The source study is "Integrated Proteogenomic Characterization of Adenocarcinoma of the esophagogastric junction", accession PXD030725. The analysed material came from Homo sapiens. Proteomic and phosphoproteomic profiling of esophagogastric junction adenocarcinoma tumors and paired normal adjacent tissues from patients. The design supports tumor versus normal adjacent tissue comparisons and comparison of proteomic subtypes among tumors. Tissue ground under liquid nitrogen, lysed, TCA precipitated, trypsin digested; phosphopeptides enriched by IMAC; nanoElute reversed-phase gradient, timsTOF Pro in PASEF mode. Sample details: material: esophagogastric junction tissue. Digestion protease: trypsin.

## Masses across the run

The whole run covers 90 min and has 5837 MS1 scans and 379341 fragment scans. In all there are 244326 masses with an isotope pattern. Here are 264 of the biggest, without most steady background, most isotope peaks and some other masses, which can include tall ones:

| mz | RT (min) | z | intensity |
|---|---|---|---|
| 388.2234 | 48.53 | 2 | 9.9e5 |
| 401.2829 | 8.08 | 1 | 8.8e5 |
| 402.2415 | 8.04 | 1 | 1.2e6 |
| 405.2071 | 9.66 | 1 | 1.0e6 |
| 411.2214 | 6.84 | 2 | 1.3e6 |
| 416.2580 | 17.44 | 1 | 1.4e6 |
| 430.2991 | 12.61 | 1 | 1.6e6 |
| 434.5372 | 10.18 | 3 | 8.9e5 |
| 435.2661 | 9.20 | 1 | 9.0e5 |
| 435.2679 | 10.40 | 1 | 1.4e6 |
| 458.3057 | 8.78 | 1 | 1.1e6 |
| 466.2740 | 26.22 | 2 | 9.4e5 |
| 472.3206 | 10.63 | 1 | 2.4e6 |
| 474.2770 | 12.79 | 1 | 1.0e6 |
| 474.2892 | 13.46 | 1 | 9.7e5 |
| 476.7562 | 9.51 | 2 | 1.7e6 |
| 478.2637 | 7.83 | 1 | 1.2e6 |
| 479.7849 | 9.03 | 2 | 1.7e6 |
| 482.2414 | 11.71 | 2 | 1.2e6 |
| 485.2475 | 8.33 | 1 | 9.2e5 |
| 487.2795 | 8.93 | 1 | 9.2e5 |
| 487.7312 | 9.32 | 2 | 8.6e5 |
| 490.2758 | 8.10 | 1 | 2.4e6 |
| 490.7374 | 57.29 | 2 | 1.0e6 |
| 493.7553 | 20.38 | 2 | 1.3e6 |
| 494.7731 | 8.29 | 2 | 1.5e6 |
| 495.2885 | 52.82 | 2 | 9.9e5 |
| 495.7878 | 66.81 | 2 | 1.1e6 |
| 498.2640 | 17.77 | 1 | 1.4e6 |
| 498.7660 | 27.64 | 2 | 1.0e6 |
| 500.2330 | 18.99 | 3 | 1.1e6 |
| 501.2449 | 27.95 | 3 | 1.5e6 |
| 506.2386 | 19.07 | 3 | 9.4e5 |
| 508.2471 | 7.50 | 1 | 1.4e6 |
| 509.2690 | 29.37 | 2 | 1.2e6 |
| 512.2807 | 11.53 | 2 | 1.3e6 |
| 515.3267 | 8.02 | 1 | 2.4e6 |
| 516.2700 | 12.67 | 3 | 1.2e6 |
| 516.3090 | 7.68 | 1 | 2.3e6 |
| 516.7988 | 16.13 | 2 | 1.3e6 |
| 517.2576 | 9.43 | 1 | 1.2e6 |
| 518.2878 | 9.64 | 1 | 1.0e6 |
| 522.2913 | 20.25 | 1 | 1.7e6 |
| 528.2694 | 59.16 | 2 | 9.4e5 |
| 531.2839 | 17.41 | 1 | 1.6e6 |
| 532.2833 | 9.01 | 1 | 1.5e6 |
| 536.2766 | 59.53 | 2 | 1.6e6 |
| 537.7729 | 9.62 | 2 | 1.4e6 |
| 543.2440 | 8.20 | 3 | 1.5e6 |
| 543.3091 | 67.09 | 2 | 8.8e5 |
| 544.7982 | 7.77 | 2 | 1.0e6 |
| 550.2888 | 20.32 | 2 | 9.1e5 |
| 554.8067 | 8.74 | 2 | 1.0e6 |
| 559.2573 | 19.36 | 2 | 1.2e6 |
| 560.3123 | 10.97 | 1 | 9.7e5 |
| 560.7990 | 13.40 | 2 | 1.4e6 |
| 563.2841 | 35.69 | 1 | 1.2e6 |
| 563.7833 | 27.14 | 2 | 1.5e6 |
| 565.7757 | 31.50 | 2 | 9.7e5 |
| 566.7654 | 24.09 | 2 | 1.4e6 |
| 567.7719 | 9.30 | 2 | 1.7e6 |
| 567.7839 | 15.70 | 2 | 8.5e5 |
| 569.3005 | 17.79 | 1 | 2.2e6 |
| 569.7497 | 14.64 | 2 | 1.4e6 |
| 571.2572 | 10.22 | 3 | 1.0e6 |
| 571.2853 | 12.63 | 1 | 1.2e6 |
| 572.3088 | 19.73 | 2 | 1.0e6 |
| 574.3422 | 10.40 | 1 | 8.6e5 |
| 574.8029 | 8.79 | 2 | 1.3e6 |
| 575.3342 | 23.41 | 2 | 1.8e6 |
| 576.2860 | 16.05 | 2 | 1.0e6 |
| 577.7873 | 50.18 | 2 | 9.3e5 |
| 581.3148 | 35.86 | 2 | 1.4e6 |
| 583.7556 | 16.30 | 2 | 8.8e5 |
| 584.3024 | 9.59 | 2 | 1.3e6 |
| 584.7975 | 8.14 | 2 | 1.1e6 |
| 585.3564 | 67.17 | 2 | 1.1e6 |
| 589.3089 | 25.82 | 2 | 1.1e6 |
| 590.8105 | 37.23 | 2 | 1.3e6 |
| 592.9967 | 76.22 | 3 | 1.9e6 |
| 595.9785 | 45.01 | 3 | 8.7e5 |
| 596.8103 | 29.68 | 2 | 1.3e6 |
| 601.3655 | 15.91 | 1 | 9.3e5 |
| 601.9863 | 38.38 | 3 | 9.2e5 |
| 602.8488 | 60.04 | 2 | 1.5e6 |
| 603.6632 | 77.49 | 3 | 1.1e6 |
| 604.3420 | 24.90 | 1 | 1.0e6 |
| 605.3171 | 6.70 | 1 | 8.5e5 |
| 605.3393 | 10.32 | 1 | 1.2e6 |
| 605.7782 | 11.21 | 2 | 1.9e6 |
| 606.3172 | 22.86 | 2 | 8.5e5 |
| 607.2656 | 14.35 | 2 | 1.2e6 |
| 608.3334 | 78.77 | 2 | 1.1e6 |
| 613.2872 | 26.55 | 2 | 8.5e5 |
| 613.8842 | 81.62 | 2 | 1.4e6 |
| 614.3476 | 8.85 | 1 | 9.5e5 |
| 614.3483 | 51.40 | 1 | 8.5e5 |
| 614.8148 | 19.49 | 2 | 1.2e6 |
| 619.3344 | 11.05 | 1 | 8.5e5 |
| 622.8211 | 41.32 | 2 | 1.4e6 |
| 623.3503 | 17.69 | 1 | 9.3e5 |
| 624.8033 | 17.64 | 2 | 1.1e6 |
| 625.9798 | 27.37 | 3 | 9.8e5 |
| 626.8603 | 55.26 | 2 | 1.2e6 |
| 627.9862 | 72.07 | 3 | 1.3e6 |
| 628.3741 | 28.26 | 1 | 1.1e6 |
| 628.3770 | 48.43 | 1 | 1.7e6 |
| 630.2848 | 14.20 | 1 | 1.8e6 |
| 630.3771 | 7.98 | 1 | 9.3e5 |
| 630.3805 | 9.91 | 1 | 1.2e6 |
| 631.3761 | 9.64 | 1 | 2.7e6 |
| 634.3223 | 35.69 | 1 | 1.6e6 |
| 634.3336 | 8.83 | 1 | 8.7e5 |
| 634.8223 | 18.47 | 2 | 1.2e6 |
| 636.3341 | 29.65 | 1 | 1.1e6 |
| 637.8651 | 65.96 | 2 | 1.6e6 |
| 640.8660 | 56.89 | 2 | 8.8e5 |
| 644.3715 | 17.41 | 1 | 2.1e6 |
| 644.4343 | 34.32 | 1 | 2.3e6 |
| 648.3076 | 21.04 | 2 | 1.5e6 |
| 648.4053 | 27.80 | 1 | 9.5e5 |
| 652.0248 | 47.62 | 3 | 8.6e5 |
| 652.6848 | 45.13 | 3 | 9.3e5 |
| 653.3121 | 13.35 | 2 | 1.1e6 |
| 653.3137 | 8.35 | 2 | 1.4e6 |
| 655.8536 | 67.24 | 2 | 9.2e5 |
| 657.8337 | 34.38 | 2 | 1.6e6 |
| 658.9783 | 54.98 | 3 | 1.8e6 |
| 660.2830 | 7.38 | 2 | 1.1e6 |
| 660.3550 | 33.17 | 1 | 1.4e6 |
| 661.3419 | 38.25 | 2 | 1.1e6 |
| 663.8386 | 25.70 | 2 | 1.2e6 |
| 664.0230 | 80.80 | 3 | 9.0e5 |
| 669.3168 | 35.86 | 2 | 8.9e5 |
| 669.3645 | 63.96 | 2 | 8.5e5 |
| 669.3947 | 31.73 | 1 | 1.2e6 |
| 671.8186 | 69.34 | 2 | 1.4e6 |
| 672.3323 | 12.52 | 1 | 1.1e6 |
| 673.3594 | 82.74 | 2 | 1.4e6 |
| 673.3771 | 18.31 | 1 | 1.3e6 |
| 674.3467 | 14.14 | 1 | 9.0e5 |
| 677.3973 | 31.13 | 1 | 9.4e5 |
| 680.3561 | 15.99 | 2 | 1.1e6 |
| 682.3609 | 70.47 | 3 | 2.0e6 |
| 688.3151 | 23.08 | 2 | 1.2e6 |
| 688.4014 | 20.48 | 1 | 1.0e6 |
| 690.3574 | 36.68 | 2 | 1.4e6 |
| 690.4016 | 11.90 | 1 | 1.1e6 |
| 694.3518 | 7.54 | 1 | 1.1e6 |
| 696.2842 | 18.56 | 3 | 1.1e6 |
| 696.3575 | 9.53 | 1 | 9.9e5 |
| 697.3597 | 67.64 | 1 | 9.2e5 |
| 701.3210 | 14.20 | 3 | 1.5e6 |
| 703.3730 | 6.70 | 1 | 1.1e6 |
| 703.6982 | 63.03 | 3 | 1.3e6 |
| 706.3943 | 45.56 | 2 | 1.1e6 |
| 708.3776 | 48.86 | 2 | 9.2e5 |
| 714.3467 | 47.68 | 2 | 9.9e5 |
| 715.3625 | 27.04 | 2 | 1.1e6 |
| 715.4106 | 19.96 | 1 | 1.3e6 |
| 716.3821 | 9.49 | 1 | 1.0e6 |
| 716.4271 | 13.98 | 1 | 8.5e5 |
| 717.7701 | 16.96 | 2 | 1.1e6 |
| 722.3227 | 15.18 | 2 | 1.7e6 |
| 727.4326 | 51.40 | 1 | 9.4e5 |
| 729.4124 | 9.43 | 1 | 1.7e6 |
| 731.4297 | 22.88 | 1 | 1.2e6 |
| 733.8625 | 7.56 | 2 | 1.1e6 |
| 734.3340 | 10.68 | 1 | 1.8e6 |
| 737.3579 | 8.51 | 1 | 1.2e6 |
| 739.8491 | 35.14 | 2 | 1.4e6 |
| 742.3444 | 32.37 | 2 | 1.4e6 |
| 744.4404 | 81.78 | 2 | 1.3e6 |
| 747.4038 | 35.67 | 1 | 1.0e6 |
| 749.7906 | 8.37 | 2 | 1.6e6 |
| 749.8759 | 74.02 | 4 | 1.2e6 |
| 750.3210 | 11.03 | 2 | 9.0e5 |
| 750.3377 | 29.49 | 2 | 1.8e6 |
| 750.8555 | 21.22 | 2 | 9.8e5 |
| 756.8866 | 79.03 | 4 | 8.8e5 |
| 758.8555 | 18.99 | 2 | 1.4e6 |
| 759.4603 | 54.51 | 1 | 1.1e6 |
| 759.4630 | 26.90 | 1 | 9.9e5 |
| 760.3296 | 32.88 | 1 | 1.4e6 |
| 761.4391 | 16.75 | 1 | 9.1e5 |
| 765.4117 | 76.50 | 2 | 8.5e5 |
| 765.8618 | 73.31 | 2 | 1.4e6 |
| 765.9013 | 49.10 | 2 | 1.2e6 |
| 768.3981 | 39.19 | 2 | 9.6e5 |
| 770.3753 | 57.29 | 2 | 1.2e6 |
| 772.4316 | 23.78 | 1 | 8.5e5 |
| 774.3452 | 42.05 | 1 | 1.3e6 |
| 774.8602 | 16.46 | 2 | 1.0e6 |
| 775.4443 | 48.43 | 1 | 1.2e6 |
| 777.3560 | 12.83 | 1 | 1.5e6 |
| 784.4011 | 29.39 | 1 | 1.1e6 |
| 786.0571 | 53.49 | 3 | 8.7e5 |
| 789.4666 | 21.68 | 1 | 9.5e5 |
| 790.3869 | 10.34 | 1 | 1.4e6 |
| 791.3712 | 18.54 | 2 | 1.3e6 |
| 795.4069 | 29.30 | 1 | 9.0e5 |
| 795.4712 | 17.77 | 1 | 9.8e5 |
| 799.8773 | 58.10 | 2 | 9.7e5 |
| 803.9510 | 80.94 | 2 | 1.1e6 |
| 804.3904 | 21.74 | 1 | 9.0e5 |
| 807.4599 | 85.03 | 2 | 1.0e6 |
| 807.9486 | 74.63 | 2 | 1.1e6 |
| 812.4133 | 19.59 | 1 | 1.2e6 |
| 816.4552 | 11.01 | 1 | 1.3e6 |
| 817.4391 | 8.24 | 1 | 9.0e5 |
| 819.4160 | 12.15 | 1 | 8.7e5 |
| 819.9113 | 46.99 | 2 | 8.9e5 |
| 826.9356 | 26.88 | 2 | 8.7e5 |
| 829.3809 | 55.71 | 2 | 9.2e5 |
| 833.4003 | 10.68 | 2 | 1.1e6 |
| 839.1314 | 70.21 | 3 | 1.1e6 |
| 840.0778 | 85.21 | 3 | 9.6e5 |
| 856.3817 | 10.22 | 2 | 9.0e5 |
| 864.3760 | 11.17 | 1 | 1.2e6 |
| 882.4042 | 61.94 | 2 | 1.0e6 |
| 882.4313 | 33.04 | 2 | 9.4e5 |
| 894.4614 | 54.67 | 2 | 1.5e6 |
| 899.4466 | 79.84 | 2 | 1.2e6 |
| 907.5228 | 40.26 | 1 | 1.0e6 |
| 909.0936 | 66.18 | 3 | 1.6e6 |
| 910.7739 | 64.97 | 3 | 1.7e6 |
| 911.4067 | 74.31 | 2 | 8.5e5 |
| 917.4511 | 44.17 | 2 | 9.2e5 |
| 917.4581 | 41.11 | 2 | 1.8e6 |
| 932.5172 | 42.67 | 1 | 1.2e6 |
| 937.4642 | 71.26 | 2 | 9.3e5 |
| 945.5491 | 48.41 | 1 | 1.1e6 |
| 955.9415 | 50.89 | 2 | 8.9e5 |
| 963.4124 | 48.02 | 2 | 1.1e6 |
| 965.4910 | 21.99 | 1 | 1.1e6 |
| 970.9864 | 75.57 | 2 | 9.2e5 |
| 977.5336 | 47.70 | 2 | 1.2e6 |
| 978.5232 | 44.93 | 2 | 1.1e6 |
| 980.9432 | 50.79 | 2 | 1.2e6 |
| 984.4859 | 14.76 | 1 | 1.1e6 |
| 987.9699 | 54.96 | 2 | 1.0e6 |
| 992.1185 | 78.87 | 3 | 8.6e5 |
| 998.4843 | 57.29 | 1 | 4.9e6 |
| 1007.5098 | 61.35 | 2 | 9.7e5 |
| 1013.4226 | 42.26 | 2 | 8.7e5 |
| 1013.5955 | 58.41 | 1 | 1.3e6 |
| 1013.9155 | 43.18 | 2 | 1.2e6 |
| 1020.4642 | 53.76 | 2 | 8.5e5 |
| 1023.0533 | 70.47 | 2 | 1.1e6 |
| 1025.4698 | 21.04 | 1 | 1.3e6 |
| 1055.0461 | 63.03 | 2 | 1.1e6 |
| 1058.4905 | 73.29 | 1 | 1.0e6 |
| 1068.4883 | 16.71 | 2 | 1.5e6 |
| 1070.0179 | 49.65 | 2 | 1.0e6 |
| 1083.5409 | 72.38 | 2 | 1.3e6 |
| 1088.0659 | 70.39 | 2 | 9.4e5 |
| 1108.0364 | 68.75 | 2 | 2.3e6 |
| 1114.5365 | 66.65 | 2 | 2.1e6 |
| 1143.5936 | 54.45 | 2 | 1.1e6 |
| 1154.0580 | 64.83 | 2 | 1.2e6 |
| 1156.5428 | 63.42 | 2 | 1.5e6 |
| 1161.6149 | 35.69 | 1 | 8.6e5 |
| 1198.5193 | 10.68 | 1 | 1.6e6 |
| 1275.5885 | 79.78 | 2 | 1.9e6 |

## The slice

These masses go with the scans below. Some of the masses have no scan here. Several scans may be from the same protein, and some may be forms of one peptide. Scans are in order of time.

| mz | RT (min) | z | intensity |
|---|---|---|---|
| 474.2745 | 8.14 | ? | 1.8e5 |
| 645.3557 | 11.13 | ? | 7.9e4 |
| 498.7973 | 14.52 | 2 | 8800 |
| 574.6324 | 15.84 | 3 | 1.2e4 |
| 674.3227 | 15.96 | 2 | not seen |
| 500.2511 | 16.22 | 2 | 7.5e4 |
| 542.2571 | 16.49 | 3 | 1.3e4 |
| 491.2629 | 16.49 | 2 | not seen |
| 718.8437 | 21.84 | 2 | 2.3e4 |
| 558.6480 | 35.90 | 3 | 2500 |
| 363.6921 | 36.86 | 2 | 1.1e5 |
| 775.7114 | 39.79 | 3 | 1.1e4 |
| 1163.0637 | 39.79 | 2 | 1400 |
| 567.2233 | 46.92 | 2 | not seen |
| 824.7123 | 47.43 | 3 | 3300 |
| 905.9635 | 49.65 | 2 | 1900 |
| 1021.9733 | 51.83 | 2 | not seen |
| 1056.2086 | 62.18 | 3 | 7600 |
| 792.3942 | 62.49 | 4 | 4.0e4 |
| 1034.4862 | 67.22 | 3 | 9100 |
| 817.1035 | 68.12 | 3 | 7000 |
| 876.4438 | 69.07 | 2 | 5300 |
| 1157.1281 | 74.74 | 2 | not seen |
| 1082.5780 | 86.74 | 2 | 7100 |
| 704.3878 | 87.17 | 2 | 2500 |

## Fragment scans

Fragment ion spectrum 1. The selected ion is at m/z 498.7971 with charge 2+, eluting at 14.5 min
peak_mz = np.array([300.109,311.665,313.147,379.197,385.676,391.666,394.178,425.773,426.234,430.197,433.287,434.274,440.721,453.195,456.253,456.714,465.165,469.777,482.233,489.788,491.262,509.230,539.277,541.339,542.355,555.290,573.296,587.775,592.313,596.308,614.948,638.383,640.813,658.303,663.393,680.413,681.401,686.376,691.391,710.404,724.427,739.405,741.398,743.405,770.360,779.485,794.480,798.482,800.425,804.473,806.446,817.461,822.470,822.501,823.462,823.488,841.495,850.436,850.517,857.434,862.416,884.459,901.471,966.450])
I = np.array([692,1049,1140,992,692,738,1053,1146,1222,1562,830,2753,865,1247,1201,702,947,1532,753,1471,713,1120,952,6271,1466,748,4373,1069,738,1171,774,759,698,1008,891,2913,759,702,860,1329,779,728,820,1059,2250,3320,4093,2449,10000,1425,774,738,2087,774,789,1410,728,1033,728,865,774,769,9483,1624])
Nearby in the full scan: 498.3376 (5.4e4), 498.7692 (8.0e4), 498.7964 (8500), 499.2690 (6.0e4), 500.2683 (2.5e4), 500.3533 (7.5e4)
Best hit: EAVRPGVLR
Assignment confidence: low
From: 2-aminoethanethiol dioxygenase (ADO, Q96SZ5), if the peptide is right
Explained peaks:
425.773	y8-NH3++
434.274	y8++
456.253	b4
489.788	precursor-H2O++
541.339	y5
592.313	b6-H2O
680.413	y6-NH3
691.391	b7-H2O
779.485	y7-NH3
804.473	b8-H2O
822.470	b8
850.517	y8-NH3

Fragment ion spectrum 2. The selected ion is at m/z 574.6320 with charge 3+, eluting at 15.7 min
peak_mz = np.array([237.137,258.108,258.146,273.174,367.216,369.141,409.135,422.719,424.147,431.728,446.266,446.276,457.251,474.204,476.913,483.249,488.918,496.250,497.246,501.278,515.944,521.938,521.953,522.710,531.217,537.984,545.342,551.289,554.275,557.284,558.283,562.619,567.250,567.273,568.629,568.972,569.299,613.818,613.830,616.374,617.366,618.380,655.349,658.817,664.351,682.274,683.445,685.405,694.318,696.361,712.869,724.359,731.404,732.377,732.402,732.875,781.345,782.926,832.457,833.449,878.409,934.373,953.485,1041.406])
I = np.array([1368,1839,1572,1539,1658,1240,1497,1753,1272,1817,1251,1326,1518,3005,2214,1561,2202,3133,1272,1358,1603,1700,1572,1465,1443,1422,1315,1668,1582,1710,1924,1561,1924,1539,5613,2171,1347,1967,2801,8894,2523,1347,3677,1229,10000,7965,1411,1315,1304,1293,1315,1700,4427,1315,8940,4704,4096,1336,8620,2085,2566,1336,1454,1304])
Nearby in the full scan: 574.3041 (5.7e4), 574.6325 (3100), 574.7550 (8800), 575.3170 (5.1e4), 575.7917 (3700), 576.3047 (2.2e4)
Best hit: ASVHTLSGHTN(deam)AVATVR
Assignment confidence: high
From: Pleiotropic regulator 1 (PLRG1, O43660)
Explained peaks:
258.146	b3
273.174	y5++
446.276	y4
496.250	b5
545.342	y5
557.284	y11++
568.629	precursor-H2O+++
613.830	y12++
616.374	y6
655.349	y13-H2O++
664.351	y13++
696.361	b7
724.359	y14-NH3++
731.404	y7
732.875	y14++
832.457	y8

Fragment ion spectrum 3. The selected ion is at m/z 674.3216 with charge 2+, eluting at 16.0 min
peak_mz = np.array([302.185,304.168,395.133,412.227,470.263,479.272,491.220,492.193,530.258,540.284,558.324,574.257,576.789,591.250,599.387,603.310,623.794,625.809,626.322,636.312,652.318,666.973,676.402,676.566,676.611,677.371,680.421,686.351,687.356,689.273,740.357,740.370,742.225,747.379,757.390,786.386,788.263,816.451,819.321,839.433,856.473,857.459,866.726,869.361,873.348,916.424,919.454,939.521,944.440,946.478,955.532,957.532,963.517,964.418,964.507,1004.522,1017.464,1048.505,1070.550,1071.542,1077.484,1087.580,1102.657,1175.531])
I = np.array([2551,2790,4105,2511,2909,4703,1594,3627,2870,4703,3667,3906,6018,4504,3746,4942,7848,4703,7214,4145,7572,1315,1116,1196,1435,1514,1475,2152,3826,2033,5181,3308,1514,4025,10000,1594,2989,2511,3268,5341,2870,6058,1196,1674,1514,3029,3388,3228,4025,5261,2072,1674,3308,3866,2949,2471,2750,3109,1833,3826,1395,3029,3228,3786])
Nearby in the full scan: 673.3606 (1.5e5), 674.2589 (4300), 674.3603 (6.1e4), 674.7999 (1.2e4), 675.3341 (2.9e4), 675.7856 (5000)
Best hit: TC(cam)MVVAEERPR
Assignment confidence: high
From: Disco-interacting protein 2 homolog A (DIP2A, Q14689)
Explained peaks:
492.193	b4
540.284	y4-NH3
591.250	b5
623.794	y10++
686.351	y5
740.370	y6-NH3
757.390	y6
839.433	y7-NH3
856.473	y7
955.532	y8

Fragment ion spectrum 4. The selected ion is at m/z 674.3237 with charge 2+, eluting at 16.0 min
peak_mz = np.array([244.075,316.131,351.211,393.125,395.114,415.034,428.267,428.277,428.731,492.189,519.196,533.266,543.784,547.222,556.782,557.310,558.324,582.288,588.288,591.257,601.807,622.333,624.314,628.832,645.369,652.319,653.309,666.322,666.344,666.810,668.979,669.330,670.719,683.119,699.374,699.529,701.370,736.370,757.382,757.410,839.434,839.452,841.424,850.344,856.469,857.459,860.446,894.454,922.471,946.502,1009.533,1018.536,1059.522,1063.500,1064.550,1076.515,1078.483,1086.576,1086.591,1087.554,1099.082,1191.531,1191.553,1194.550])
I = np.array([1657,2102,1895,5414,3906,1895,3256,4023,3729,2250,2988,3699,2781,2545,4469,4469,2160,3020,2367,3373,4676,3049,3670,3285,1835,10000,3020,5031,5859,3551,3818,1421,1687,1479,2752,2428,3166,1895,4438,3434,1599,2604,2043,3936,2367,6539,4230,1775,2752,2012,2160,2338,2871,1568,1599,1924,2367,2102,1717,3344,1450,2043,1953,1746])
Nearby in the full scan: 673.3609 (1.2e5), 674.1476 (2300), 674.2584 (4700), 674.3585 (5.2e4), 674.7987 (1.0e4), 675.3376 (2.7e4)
The same precursor as scan 3 and at about the same time. The peaks in common include that scan's b4, b5, y6 and y7.
Best hit: TC(cam)MVVAEERPR
Assignment confidence: high
From: Disco-interacting protein 2 homolog A (DIP2A, Q14689)
Explained peaks:
244.075	b2-H2O
393.125	b3
428.277	y3
428.731	y7++
492.189	b4
543.784	y9++
557.310	y4
591.257	b5
669.330	y5-NH3
757.382	y6
839.434	y7-NH3
856.469	y7
1086.576	y9

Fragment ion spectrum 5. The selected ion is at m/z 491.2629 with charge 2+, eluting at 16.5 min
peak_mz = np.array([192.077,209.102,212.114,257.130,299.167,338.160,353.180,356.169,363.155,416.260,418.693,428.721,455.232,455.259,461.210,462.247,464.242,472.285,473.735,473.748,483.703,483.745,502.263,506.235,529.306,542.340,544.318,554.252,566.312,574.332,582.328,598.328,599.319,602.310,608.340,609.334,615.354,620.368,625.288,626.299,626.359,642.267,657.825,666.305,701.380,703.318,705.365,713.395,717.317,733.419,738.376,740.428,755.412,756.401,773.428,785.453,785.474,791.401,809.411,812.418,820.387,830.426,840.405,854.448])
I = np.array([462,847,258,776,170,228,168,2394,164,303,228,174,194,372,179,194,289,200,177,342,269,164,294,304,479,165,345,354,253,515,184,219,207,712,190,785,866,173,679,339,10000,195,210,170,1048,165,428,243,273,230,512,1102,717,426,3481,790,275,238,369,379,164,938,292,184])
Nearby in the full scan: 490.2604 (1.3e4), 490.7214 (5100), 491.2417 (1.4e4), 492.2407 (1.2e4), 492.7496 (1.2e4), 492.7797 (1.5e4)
Best hit: AHFPGPVTR
Assignment confidence: high
From: Immunity-related GTPase family Q protein (IRGQ, Q8WZA9)
Explained peaks:
209.102	b2
338.160	b3-H2O
356.169	b3
455.259	y4-NH3
472.285	y4
529.306	y5
609.334	y6-NH3
626.359	y6
755.412	y7-H2O
756.401	y7-NH3
773.428	y7

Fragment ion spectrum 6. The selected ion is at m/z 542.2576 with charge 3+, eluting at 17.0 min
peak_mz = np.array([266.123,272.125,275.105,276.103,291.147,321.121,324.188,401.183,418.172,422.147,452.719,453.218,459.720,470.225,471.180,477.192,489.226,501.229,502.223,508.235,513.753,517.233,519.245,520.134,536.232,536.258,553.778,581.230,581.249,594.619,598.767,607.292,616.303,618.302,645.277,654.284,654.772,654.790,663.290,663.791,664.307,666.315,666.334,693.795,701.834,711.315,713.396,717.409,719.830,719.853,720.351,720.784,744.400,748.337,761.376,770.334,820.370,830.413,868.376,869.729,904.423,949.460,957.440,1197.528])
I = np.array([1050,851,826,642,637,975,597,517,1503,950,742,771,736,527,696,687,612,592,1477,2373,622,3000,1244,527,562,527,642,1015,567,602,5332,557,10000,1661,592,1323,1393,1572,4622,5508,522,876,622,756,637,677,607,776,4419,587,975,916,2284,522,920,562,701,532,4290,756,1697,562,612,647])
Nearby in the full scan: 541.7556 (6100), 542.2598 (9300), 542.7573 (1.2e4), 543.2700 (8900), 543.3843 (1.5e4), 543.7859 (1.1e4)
Best hit: SVIEYEC(cam)KPNETR
Assignment confidence: high
From: CB1 cannabinoid receptor-interacting protein 1 (CNRIP1, Q96F85)
Explained peaks:
418.172	internal EC(cam)K
452.719	y7++
453.218	y7++ iso1
501.229	y4-H2O
502.223	y4-NH3
508.235	y8-H2O++
517.233	y8++
519.245	y4
536.258	precursor-H2O+++
581.230	internal YEC(cam)K
598.767	y9++
616.303	y5
654.284	y10-H2O++
654.772	y10-NH3++
654.790	y10-H2O++ iso1
663.290	y10++
663.791	y10++ iso1
711.315	y11-NH3++
719.830	y11++
744.400	y6
904.423	y7

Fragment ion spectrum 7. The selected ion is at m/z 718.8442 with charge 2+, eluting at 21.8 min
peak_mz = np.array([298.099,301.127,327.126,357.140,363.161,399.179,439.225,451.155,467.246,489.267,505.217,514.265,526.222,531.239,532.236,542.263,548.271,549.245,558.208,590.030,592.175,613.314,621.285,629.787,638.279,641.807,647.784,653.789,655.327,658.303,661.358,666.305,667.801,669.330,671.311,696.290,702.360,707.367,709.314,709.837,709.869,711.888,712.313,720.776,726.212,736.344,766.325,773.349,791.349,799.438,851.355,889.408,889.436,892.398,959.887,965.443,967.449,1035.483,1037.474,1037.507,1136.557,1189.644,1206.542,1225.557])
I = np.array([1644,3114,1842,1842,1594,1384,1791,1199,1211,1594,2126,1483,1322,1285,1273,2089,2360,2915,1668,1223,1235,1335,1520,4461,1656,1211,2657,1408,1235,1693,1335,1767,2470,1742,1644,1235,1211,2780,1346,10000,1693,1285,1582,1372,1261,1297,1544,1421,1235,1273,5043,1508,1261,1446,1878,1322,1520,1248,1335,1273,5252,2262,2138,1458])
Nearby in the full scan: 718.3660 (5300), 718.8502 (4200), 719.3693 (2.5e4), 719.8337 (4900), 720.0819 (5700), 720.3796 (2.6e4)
Best hit: HYTFASGSPDNIK
Assignment confidence: fairly high
From: Pleiotropic regulator 1 (PLRG1, O43660)
Explained peaks:
301.127	b2
357.140	internal GSPD
489.267	y4
531.239	b4-H2O
532.236	b10++
549.245	b4
641.807	y12-NH3++
709.837	precursor-H2O++
851.355	b8
1136.557	y11

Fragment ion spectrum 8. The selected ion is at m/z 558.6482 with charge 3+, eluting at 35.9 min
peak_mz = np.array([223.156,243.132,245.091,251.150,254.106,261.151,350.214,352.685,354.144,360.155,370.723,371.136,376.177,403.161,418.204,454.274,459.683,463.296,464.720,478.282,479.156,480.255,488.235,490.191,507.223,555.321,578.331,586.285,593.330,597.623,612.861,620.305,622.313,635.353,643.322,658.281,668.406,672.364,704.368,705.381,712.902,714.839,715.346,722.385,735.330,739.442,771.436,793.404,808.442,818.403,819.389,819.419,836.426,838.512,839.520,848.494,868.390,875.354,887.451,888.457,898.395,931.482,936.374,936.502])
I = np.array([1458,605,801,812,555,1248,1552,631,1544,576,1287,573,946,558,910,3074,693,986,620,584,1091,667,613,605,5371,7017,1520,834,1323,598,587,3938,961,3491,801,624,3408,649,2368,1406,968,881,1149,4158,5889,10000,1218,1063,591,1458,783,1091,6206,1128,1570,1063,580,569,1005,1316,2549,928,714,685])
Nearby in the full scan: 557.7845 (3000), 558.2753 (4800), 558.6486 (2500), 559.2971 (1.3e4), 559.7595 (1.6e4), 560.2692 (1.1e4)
Best hit: HIVIDGSNVAITHGLK
Assignment confidence: high
From: NEDD4-binding protein 1 (N4BP1, O75113)
Explained peaks:
223.156	a2
251.150	b2
350.214	b3
352.685	b7-H2O++
454.274	y4
463.296	b4
555.321	y5
578.331	b5
635.353	b6
668.406	y6
704.368	b7-H2O
722.385	b7
739.442	y7
818.403	b8-H2O
819.389	b8-NH3
836.426	b8
838.512	y8

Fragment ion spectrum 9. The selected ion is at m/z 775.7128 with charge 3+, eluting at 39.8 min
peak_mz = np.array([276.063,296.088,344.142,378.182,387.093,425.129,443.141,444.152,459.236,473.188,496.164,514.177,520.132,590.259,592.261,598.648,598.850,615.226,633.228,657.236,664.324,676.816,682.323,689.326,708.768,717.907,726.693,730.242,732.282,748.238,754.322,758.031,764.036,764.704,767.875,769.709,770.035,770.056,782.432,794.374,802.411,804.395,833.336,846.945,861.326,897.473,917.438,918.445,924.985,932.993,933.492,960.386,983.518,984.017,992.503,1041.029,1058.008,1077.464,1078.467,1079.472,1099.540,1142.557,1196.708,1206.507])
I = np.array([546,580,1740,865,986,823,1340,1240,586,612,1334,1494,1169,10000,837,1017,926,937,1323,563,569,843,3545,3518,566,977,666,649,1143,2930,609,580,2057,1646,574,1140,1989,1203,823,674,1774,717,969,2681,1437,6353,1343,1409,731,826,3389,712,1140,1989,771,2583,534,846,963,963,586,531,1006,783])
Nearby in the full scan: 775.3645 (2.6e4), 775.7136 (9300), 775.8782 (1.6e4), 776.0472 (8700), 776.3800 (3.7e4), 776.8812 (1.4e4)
Best hit: EDDTATEETHPVSWKPEIIK
Assignment confidence: fairly high
From: Pleiotropic regulator 1 (PLRG1, O43660)
Explained peaks:
443.141	b4-H2O
514.177	b5-H2O
598.850	y10++
615.226	b6-H2O
633.228	b6
717.907	y12++
769.709	precursor-H2O+++
770.035	precursor-NH3+++
782.432	y13++
846.945	y14++
897.473	y15++
932.993	y16++
983.518	y17++
984.017	y17++ iso1
1041.029	y18++
1196.708	y10
Apparently also in the isolation window: DIDEC(cam)DIVPDAC(cam)K, charge 2, m/z 775.33; its peaks: b3 344.142, y3 378.182, b4 473.188, y5 590.259, y6 689.326, y7 802.411, b7 861.326, y8 917.438, y9 1077.464, y10 1206.507

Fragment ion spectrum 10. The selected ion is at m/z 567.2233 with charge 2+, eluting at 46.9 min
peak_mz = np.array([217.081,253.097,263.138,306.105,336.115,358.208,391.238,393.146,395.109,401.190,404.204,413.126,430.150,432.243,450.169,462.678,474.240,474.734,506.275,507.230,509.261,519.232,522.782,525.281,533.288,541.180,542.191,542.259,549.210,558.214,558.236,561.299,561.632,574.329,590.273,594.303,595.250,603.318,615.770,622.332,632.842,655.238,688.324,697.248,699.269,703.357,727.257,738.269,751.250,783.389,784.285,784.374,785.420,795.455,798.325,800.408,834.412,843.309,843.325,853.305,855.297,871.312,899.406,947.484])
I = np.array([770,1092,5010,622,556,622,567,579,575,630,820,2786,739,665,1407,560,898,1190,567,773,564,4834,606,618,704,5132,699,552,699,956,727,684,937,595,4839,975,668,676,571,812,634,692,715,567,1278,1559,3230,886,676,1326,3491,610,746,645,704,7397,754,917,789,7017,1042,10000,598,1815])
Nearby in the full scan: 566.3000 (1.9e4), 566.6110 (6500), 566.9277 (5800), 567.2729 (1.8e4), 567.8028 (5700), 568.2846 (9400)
Best hit: DHC(cam)QWGSPF
Assignment confidence: high
From: CB1 cannabinoid receptor-interacting protein 1 (CNRIP1, Q96F85)
Explained peaks:
253.097	b2
263.138	y2
395.109	b3-H2O
413.126	b3
541.180	b4
558.214	precursor-H2O++
699.269	a5
727.257	b5
784.285	b6
853.305	b7-H2O
871.312	b7

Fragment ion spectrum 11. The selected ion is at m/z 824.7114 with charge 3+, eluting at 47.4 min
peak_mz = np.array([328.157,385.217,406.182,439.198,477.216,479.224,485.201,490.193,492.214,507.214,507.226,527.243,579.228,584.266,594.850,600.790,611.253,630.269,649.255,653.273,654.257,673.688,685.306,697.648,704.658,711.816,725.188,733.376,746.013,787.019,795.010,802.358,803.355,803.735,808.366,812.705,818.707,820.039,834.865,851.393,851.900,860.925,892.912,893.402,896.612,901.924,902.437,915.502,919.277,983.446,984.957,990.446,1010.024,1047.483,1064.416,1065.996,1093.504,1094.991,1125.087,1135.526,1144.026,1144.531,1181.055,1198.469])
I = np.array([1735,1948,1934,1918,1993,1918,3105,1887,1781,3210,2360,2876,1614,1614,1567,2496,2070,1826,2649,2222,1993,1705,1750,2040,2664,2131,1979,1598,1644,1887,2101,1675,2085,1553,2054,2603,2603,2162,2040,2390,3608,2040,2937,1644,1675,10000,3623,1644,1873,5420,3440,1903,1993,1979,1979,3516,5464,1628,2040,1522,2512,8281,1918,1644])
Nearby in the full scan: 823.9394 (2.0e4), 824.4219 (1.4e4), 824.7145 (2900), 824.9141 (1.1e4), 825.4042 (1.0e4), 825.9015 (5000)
Best hit: NATGYYTVYGEEALHADHFSAR
Assignment confidence: low
From: Disco-interacting protein 2 homolog A (DIP2A, Q14689), if the peptide is right
Explained peaks:
479.224	a5
485.201	internal TGYY
490.193	b5-NH3
507.214	b5
527.243	internal YYTV
711.816	y13-NH3++
818.707	precursor-H2O+++
851.393	y15++
851.900	y15++ iso1
892.912	y16-H2O++
893.402	y16-NH3++
901.924	y16++
983.446	y17++
1093.504	y19++
1135.526	y20-NH3++
1144.026	y20++

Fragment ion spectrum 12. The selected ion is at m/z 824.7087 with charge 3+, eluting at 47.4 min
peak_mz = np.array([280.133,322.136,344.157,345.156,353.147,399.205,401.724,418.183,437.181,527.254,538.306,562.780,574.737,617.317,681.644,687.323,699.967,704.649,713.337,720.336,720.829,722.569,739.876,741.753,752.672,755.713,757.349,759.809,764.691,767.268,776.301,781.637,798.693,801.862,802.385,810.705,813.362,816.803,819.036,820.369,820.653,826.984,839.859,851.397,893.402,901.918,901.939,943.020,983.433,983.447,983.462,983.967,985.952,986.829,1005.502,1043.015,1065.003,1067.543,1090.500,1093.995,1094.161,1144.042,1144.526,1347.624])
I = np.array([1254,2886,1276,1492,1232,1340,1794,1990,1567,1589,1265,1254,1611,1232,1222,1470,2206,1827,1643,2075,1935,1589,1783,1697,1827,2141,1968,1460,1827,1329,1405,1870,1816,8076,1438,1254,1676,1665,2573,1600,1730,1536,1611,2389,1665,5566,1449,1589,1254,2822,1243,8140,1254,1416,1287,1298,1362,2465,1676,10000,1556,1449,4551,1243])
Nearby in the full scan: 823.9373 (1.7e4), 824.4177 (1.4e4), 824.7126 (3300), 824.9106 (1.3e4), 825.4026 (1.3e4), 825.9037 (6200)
Best hit: NATGYYTVYGEEALHADHFSAR
Assignment confidence: fairly high
From: Disco-interacting protein 2 homolog A (DIP2A, Q14689)
Explained peaks:
344.157	b4
527.254	internal YYTV
562.780	y10++
617.317	y5
720.336	y13++
801.862	y14++
819.036	precursor-NH3+++
851.397	y15++
893.402	y16-NH3++
901.918	y16++
983.462	y17++
1065.003	y18++
1090.500	b10
1144.042	y20++

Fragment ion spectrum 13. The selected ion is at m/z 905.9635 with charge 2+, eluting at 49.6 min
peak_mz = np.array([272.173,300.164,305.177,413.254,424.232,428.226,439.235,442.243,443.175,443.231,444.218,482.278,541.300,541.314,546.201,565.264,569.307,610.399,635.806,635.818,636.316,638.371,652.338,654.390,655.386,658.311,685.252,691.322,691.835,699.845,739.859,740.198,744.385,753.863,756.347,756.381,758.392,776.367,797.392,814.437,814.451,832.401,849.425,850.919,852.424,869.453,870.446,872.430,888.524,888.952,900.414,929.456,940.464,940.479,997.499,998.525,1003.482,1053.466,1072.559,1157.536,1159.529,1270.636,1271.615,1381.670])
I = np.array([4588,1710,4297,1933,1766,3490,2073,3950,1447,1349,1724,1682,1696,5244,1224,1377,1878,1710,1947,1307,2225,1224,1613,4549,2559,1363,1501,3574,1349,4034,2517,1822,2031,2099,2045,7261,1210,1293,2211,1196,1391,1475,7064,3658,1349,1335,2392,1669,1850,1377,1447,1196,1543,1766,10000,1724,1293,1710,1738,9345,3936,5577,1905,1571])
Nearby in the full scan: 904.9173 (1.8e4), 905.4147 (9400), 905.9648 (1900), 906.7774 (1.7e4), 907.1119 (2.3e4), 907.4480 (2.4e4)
Best hit: IWLQLC(cam)GAQEAVHSAK
Assignment confidence: high
From: NEDD4-binding protein 1 (N4BP1, O75113)
Explained peaks:
272.173	a2
305.177	y3
413.254	b3
424.232	y4-H2O
428.226	internal WLQ
442.243	y4
541.314	b4
635.818	y12++
654.390	b5
691.322	y13-NH3++
699.845	y13++
756.381	y14++
797.392	b14++
814.437	b6
849.425	y15++
852.424	y8-NH3
869.453	y8
940.479	y9
997.499	y10
1157.536	y11
1270.636	b11
1381.670	y13-NH3

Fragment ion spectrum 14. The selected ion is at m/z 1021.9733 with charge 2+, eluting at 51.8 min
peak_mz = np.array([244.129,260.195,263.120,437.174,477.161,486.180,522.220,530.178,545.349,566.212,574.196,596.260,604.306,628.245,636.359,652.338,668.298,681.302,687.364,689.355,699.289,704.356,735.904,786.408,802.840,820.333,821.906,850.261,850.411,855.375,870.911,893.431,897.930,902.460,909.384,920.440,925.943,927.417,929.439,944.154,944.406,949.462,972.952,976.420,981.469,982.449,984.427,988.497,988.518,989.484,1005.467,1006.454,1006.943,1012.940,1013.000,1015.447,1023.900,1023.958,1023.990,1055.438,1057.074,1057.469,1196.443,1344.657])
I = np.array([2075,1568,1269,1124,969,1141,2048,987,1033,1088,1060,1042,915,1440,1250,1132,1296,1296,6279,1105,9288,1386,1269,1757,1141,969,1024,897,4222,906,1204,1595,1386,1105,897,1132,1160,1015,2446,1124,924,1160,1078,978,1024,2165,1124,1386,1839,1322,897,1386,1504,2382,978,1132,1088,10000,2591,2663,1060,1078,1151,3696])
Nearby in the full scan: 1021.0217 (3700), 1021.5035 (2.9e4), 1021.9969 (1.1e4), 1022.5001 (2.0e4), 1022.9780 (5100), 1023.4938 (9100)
Best hit: DAASGPEAPMQPGFPENLSK
Assignment confidence: low
From: 2-aminoethanethiol dioxygenase (ADO, Q96SZ5), if the peptide is right
Explained peaks:
687.364	y6
699.289	b8
893.431	y17++
909.384	b10-H2O
920.440	y18-NH3++
988.518	y9
1055.438	b11
1344.657	y12

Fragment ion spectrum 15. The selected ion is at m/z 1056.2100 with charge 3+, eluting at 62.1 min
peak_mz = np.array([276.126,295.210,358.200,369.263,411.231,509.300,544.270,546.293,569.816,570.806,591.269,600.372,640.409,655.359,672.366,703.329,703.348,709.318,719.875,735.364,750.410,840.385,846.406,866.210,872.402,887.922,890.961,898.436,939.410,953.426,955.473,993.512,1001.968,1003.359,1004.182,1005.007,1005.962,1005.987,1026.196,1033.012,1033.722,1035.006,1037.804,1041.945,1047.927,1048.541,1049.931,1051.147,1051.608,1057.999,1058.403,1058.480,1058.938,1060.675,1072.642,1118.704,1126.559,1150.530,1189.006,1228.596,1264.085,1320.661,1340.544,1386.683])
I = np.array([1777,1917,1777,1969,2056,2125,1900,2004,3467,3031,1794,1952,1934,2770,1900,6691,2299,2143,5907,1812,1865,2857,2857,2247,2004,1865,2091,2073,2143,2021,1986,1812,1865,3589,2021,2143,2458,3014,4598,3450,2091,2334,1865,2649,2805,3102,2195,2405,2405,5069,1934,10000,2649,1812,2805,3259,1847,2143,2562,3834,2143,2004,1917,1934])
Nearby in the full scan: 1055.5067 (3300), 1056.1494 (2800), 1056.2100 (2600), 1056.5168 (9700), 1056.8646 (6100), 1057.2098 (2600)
Best hit: SALIAALC(cam)DKDVETLEAPEGRPDSGVPSLR
Assignment confidence: low
From: Immunity-related GTPase family Q protein (IRGQ, Q8WZA9), if the peptide is right
Explained peaks:
358.200	y7++
509.300	b6-H2O
570.806	y11++
640.409	b7
735.364	b14-H2O++
890.961	y17++
955.473	y18++
1005.007	y19++
1126.559	y21++
1264.085	y23++
1320.661	y24++
1386.683	b13

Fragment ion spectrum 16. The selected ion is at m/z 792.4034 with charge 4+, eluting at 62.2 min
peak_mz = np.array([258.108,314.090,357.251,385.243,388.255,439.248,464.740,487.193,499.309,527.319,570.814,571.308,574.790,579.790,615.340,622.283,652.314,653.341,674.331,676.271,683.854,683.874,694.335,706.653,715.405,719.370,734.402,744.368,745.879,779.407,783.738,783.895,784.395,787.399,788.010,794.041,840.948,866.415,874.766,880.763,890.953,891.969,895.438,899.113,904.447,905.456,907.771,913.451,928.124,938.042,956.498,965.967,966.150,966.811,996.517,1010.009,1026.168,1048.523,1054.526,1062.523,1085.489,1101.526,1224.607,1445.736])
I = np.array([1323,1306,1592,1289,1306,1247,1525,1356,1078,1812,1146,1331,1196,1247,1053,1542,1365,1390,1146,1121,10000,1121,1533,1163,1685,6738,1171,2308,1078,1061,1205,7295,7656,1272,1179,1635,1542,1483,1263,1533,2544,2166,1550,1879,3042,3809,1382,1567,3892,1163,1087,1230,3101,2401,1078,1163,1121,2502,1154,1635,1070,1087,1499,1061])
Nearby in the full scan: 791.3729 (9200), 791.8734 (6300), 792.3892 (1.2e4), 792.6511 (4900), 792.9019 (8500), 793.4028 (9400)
Best hit: SALIAALC(cam)DKDVETLEAPEGRPDSGVPSLR
Assignment confidence: fairly high
From: Immunity-related GTPase family Q protein (IRGQ, Q8WZA9)
Explained peaks:
357.251	a4
385.243	b4
527.319	b6
570.814	y11++
579.790	b11++
683.854	y13++
715.405	y7
719.370	y14++
744.368	b14++
783.895	y15++
784.395	y15++ iso1
880.763	y24+++
890.953	y17++
899.113	b26+++
904.447	y25+++
928.124	y26+++
996.517	y19-NH3++
1062.523	y20++

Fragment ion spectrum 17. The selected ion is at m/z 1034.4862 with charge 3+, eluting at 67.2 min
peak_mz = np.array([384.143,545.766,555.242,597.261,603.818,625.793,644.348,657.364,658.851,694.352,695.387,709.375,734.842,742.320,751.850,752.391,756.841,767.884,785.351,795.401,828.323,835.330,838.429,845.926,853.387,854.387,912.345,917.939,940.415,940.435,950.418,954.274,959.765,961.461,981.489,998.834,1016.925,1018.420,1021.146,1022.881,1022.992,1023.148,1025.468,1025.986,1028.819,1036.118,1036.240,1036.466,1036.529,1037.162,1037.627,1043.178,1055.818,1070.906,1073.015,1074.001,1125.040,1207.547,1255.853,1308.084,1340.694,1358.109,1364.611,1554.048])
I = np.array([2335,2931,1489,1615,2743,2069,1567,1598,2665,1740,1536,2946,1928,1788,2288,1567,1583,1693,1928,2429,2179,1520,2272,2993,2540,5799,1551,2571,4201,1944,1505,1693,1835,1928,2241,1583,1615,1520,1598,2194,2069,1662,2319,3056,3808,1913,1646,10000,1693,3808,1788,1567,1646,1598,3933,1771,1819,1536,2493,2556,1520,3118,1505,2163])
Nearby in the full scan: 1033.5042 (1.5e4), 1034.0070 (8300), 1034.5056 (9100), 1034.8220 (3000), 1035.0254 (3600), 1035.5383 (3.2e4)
Best hit: KYPTDGSEIVLLTDGEDNTISGC(cam)FNEVK
Assignment confidence: fairly high
From: Calcium-activated chloride channel regulator 1 (CLCA1, A8K7I4)
Explained peaks:
545.766	b10++
625.793	y11-H2O++
658.851	b12++
709.375	b13++
756.841	y13++
785.351	y14++
795.401	b15++
853.387	y7
940.415	y8
1028.819	precursor-NH3+++
1036.466	y9-NH3
1073.015	b20-NH3++
1125.040	b21++

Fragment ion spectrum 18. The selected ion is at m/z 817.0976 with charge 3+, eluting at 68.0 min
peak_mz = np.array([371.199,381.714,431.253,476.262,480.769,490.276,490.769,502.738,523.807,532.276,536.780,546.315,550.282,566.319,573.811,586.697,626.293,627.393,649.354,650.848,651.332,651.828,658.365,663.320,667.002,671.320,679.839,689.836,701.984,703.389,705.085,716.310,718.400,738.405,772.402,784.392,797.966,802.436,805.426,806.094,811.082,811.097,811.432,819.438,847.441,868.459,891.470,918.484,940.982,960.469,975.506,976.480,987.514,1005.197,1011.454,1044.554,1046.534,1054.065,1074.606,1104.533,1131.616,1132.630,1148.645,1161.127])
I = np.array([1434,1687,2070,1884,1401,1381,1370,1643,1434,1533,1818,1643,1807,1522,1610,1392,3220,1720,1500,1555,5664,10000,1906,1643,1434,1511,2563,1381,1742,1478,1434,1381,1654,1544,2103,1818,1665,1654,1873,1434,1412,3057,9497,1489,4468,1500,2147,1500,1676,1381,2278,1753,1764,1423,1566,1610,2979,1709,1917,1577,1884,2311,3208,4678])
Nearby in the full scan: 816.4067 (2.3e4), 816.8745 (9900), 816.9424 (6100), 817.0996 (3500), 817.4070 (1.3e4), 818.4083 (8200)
Best hit: QSGAIIHTVALGPSAAQELEELSK
Assignment confidence: fairly high
From: Calcium-activated chloride channel regulator 1 (CLCA1, A8K7I4)
Explained peaks:
480.769	b10-H2O++
546.315	b11++
550.282	y10-H2O++
566.319	b12-NH3++
651.332	y12++
658.365	b14-NH3++
671.320	y13-NH3++
679.839	y13++
718.400	y6
811.097	precursor-H2O+++
811.432	precursor-NH3+++
847.441	y7
975.506	y8
987.514	b20++
1044.554	y20-H2O++
1046.534	y9
1074.606	b11-NH3
1131.616	b12-NH3
1132.630	b12-NH3 iso1
1148.645	b12
1161.127	y23++

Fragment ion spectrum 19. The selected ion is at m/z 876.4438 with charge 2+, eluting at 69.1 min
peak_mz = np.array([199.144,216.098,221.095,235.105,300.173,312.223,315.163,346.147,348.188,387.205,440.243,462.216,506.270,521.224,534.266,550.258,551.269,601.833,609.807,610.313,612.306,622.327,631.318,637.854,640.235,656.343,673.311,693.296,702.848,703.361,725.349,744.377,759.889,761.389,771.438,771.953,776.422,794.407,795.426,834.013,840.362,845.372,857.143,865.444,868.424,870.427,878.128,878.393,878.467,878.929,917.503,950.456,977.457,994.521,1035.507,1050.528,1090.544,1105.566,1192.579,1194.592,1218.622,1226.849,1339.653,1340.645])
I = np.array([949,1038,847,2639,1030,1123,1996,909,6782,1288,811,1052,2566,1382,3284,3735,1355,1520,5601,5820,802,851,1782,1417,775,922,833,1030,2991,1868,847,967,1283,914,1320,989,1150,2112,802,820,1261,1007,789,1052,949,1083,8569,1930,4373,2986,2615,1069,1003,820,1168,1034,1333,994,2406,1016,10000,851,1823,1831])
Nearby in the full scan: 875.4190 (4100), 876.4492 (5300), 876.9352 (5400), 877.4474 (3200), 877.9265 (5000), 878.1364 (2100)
Best hit: SFLWPAGGAAATGGLGYR
Assignment confidence: fairly high
From: Immunity-related GTPase family Q protein (IRGQ, Q8WZA9)
Explained peaks:
216.098	internal TGG
235.105	b2
315.163	internal AAAT
348.188	b3
506.270	a4
534.266	b4
609.807	y14++
610.313	y14++ iso1
622.327	y6
631.318	b5
702.848	y15++
794.407	y8
865.444	y9
1050.528	y12
1218.622	y14

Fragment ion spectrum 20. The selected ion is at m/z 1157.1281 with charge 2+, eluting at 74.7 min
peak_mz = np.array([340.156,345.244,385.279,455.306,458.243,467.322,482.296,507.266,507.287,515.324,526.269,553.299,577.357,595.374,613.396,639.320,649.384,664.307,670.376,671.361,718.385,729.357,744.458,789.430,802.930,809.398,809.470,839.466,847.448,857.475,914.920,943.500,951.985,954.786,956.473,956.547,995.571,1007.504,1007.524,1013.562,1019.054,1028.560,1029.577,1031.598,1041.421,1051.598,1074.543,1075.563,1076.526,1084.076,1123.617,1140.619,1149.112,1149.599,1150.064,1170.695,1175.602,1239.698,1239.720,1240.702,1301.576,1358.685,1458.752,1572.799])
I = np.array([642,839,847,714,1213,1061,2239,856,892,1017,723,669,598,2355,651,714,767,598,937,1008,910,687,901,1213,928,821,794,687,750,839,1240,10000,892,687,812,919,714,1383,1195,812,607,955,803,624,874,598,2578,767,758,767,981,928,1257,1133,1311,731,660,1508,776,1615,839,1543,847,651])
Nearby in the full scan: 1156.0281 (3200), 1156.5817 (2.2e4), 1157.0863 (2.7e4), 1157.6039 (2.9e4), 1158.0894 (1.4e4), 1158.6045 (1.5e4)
Best hit: LSVLTVQDVGQVMPGANVC(cam)VVK
Assignment confidence: fairly high
From: Disco-interacting protein 2 homolog A (DIP2A, Q14689)
Explained peaks:
345.244	y3
458.243	internal VC(cam)VV
595.374	b6-H2O
613.396	b6
718.385	y6
789.430	y7
839.466	b8-NH3
943.500	y9
1007.524	y19++
1074.543	y10
1123.617	b11-NH3
1140.619	b11
1239.698	b12
1240.702	b12 iso1
1358.685	y13
1572.799	y15

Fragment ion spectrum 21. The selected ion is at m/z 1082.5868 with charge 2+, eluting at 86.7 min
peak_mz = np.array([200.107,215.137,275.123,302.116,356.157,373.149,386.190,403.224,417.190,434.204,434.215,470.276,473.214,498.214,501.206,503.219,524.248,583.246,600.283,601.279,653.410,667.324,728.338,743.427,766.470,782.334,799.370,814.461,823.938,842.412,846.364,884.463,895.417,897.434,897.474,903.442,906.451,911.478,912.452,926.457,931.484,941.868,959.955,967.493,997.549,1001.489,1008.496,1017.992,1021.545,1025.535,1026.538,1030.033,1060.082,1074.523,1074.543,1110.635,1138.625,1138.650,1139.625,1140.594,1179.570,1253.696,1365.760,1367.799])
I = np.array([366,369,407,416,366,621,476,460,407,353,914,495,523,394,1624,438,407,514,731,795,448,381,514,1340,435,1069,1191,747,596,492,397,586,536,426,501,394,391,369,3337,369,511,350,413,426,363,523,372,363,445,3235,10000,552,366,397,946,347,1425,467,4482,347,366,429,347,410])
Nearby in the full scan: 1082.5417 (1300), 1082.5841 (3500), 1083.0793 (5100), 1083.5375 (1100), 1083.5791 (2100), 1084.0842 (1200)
Best hit: DWAQVQALLLPDAPLVC(cam)VR
Assignment confidence: high
From: Immunity-related GTPase family Q protein (IRGQ, Q8WZA9)
Explained peaks:
302.116	b2
373.149	b3
417.190	y3-NH3
434.215	y3
473.214	a4
501.206	b4
583.246	b5-NH3
600.283	b5
728.338	b6
743.427	y6
782.334	b7-NH3
799.370	b7
814.461	y7
884.463	a8
895.417	b8-NH3
911.478	y8-H2O
912.452	b8
997.549	a9
1008.496	b9-NH3
1025.535	b9
1026.538	y9
1110.635	a10
1138.625	b10
1139.625	y10

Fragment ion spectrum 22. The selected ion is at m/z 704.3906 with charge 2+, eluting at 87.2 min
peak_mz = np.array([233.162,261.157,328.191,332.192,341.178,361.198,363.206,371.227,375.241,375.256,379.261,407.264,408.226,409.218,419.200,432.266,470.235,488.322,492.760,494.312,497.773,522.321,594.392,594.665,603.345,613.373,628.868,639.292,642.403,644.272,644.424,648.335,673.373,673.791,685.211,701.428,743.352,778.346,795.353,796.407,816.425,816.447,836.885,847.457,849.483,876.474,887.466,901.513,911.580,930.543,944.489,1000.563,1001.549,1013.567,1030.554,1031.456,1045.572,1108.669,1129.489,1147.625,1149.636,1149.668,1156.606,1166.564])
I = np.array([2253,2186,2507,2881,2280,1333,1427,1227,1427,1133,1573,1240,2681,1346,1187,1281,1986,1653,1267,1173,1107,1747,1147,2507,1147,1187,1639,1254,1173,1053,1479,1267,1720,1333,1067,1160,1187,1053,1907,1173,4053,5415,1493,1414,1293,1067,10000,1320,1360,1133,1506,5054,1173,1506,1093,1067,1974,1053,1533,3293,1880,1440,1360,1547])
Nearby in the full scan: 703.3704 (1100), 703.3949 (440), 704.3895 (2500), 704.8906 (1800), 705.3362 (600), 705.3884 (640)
Best hit: FLFLADVLQWR
Assignment confidence: high
From: Disco-interacting protein 2 homolog A (DIP2A, Q14689)
Explained peaks:
233.162	a2
261.157	b2
361.198	y2
408.226	b3
816.447	y6
887.466	y7
901.513	b8-H2O
1000.563	y8
1030.554	b9-NH3
1147.625	y9

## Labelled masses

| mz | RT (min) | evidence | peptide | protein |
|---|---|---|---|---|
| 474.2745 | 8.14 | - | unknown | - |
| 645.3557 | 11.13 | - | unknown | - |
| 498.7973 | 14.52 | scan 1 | EAVRPGVLR (uncertain) | ADO, if the peptide is right |
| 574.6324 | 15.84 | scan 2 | ASVHTLSGHTN(deam)AVATVR | PLRG1 |
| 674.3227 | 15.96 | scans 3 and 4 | TC(cam)MVVAEERPR | DIP2A |
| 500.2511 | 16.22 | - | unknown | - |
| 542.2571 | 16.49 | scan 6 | SVIEYEC(cam)KPNETR | CNRIP1 |
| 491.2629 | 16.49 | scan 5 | AHFPGPVTR | IRGQ |
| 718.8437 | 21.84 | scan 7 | HYTFASGSPDNIK | PLRG1 |
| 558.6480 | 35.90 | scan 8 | HIVIDGSNVAITHGLK | N4BP1 |
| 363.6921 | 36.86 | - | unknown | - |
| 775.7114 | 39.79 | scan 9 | EDDTATEETHPVSWKPEIIK | PLRG1 |
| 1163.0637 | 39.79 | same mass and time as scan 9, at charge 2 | EDDTATEETHPVSWKPEIIK | PLRG1 |
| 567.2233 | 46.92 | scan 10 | DHC(cam)QWGSPF | CNRIP1 |
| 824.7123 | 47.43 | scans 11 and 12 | NATGYYTVYGEEALHADHFSAR | DIP2A |
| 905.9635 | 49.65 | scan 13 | IWLQLC(cam)GAQEAVHSAK | N4BP1 |
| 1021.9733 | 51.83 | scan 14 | DAASGPEAPMQPGFPENLSK (uncertain) | ADO, if the peptide is right |
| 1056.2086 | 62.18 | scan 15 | SALIAALC(cam)DKDVETLEAPEGRPDSGVPSLR (uncertain) | IRGQ, if the peptide is right |
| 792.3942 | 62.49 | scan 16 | SALIAALC(cam)DKDVETLEAPEGRPDSGVPSLR | IRGQ |
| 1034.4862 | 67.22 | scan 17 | KYPTDGSEIVLLTDGEDNTISGC(cam)FNEVK | CLCA1 |
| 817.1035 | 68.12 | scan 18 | QSGAIIHTVALGPSAAQELEELSK | CLCA1 |
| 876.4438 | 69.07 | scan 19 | SFLWPAGGAAATGGLGYR | IRGQ |
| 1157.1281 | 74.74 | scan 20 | LSVLTVQDVGQVMPGANVC(cam)VVK | DIP2A |
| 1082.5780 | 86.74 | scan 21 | DWAQVQALLLPDAPLVC(cam)VR | IRGQ |
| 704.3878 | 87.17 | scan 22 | FLFLADVLQWR | DIP2A |

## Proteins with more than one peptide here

- Scans 2, 7 and 9: 3 peptides of Pleiotropic regulator 1 (PLRG1, O43660). These scans cover residues 321-337, 384-396 and 491-510 of its 514 residues.
- Scans 3, 4, 12, 20 and 22: 4 peptides of Disco-interacting protein 2 homolog A (DIP2A, Q14689). These scans cover residues 711-732, 984-994, 1277-1287 and 1396-1417 of its 1571 residues. Scan 11 may belong here too.
- Scans 5, 16, 19 and 21: 4 peptides of Immunity-related GTPase family Q protein (IRGQ, Q8WZA9). These scans cover residues 21-50, 312-330, 545-553 and 578-595 of its 623 residues. Scan 15 may belong here too.
- Scans 6 and 10: 2 peptides of CB1 cannabinoid receptor-interacting protein 1 (CNRIP1, Q96F85). These scans cover residues 132-153 of its 164 residues.
- Scans 8 and 13: 2 peptides of NEDD4-binding protein 1 (N4BP1, O75113). These scans cover residues 51-66 and 619-634 of its 896 residues.
- Scans 17 and 18: 2 peptides of Calcium-activated chloride channel regulator 1 (CLCA1, A8K7I4). These scans cover residues 399-450 of its 914 residues.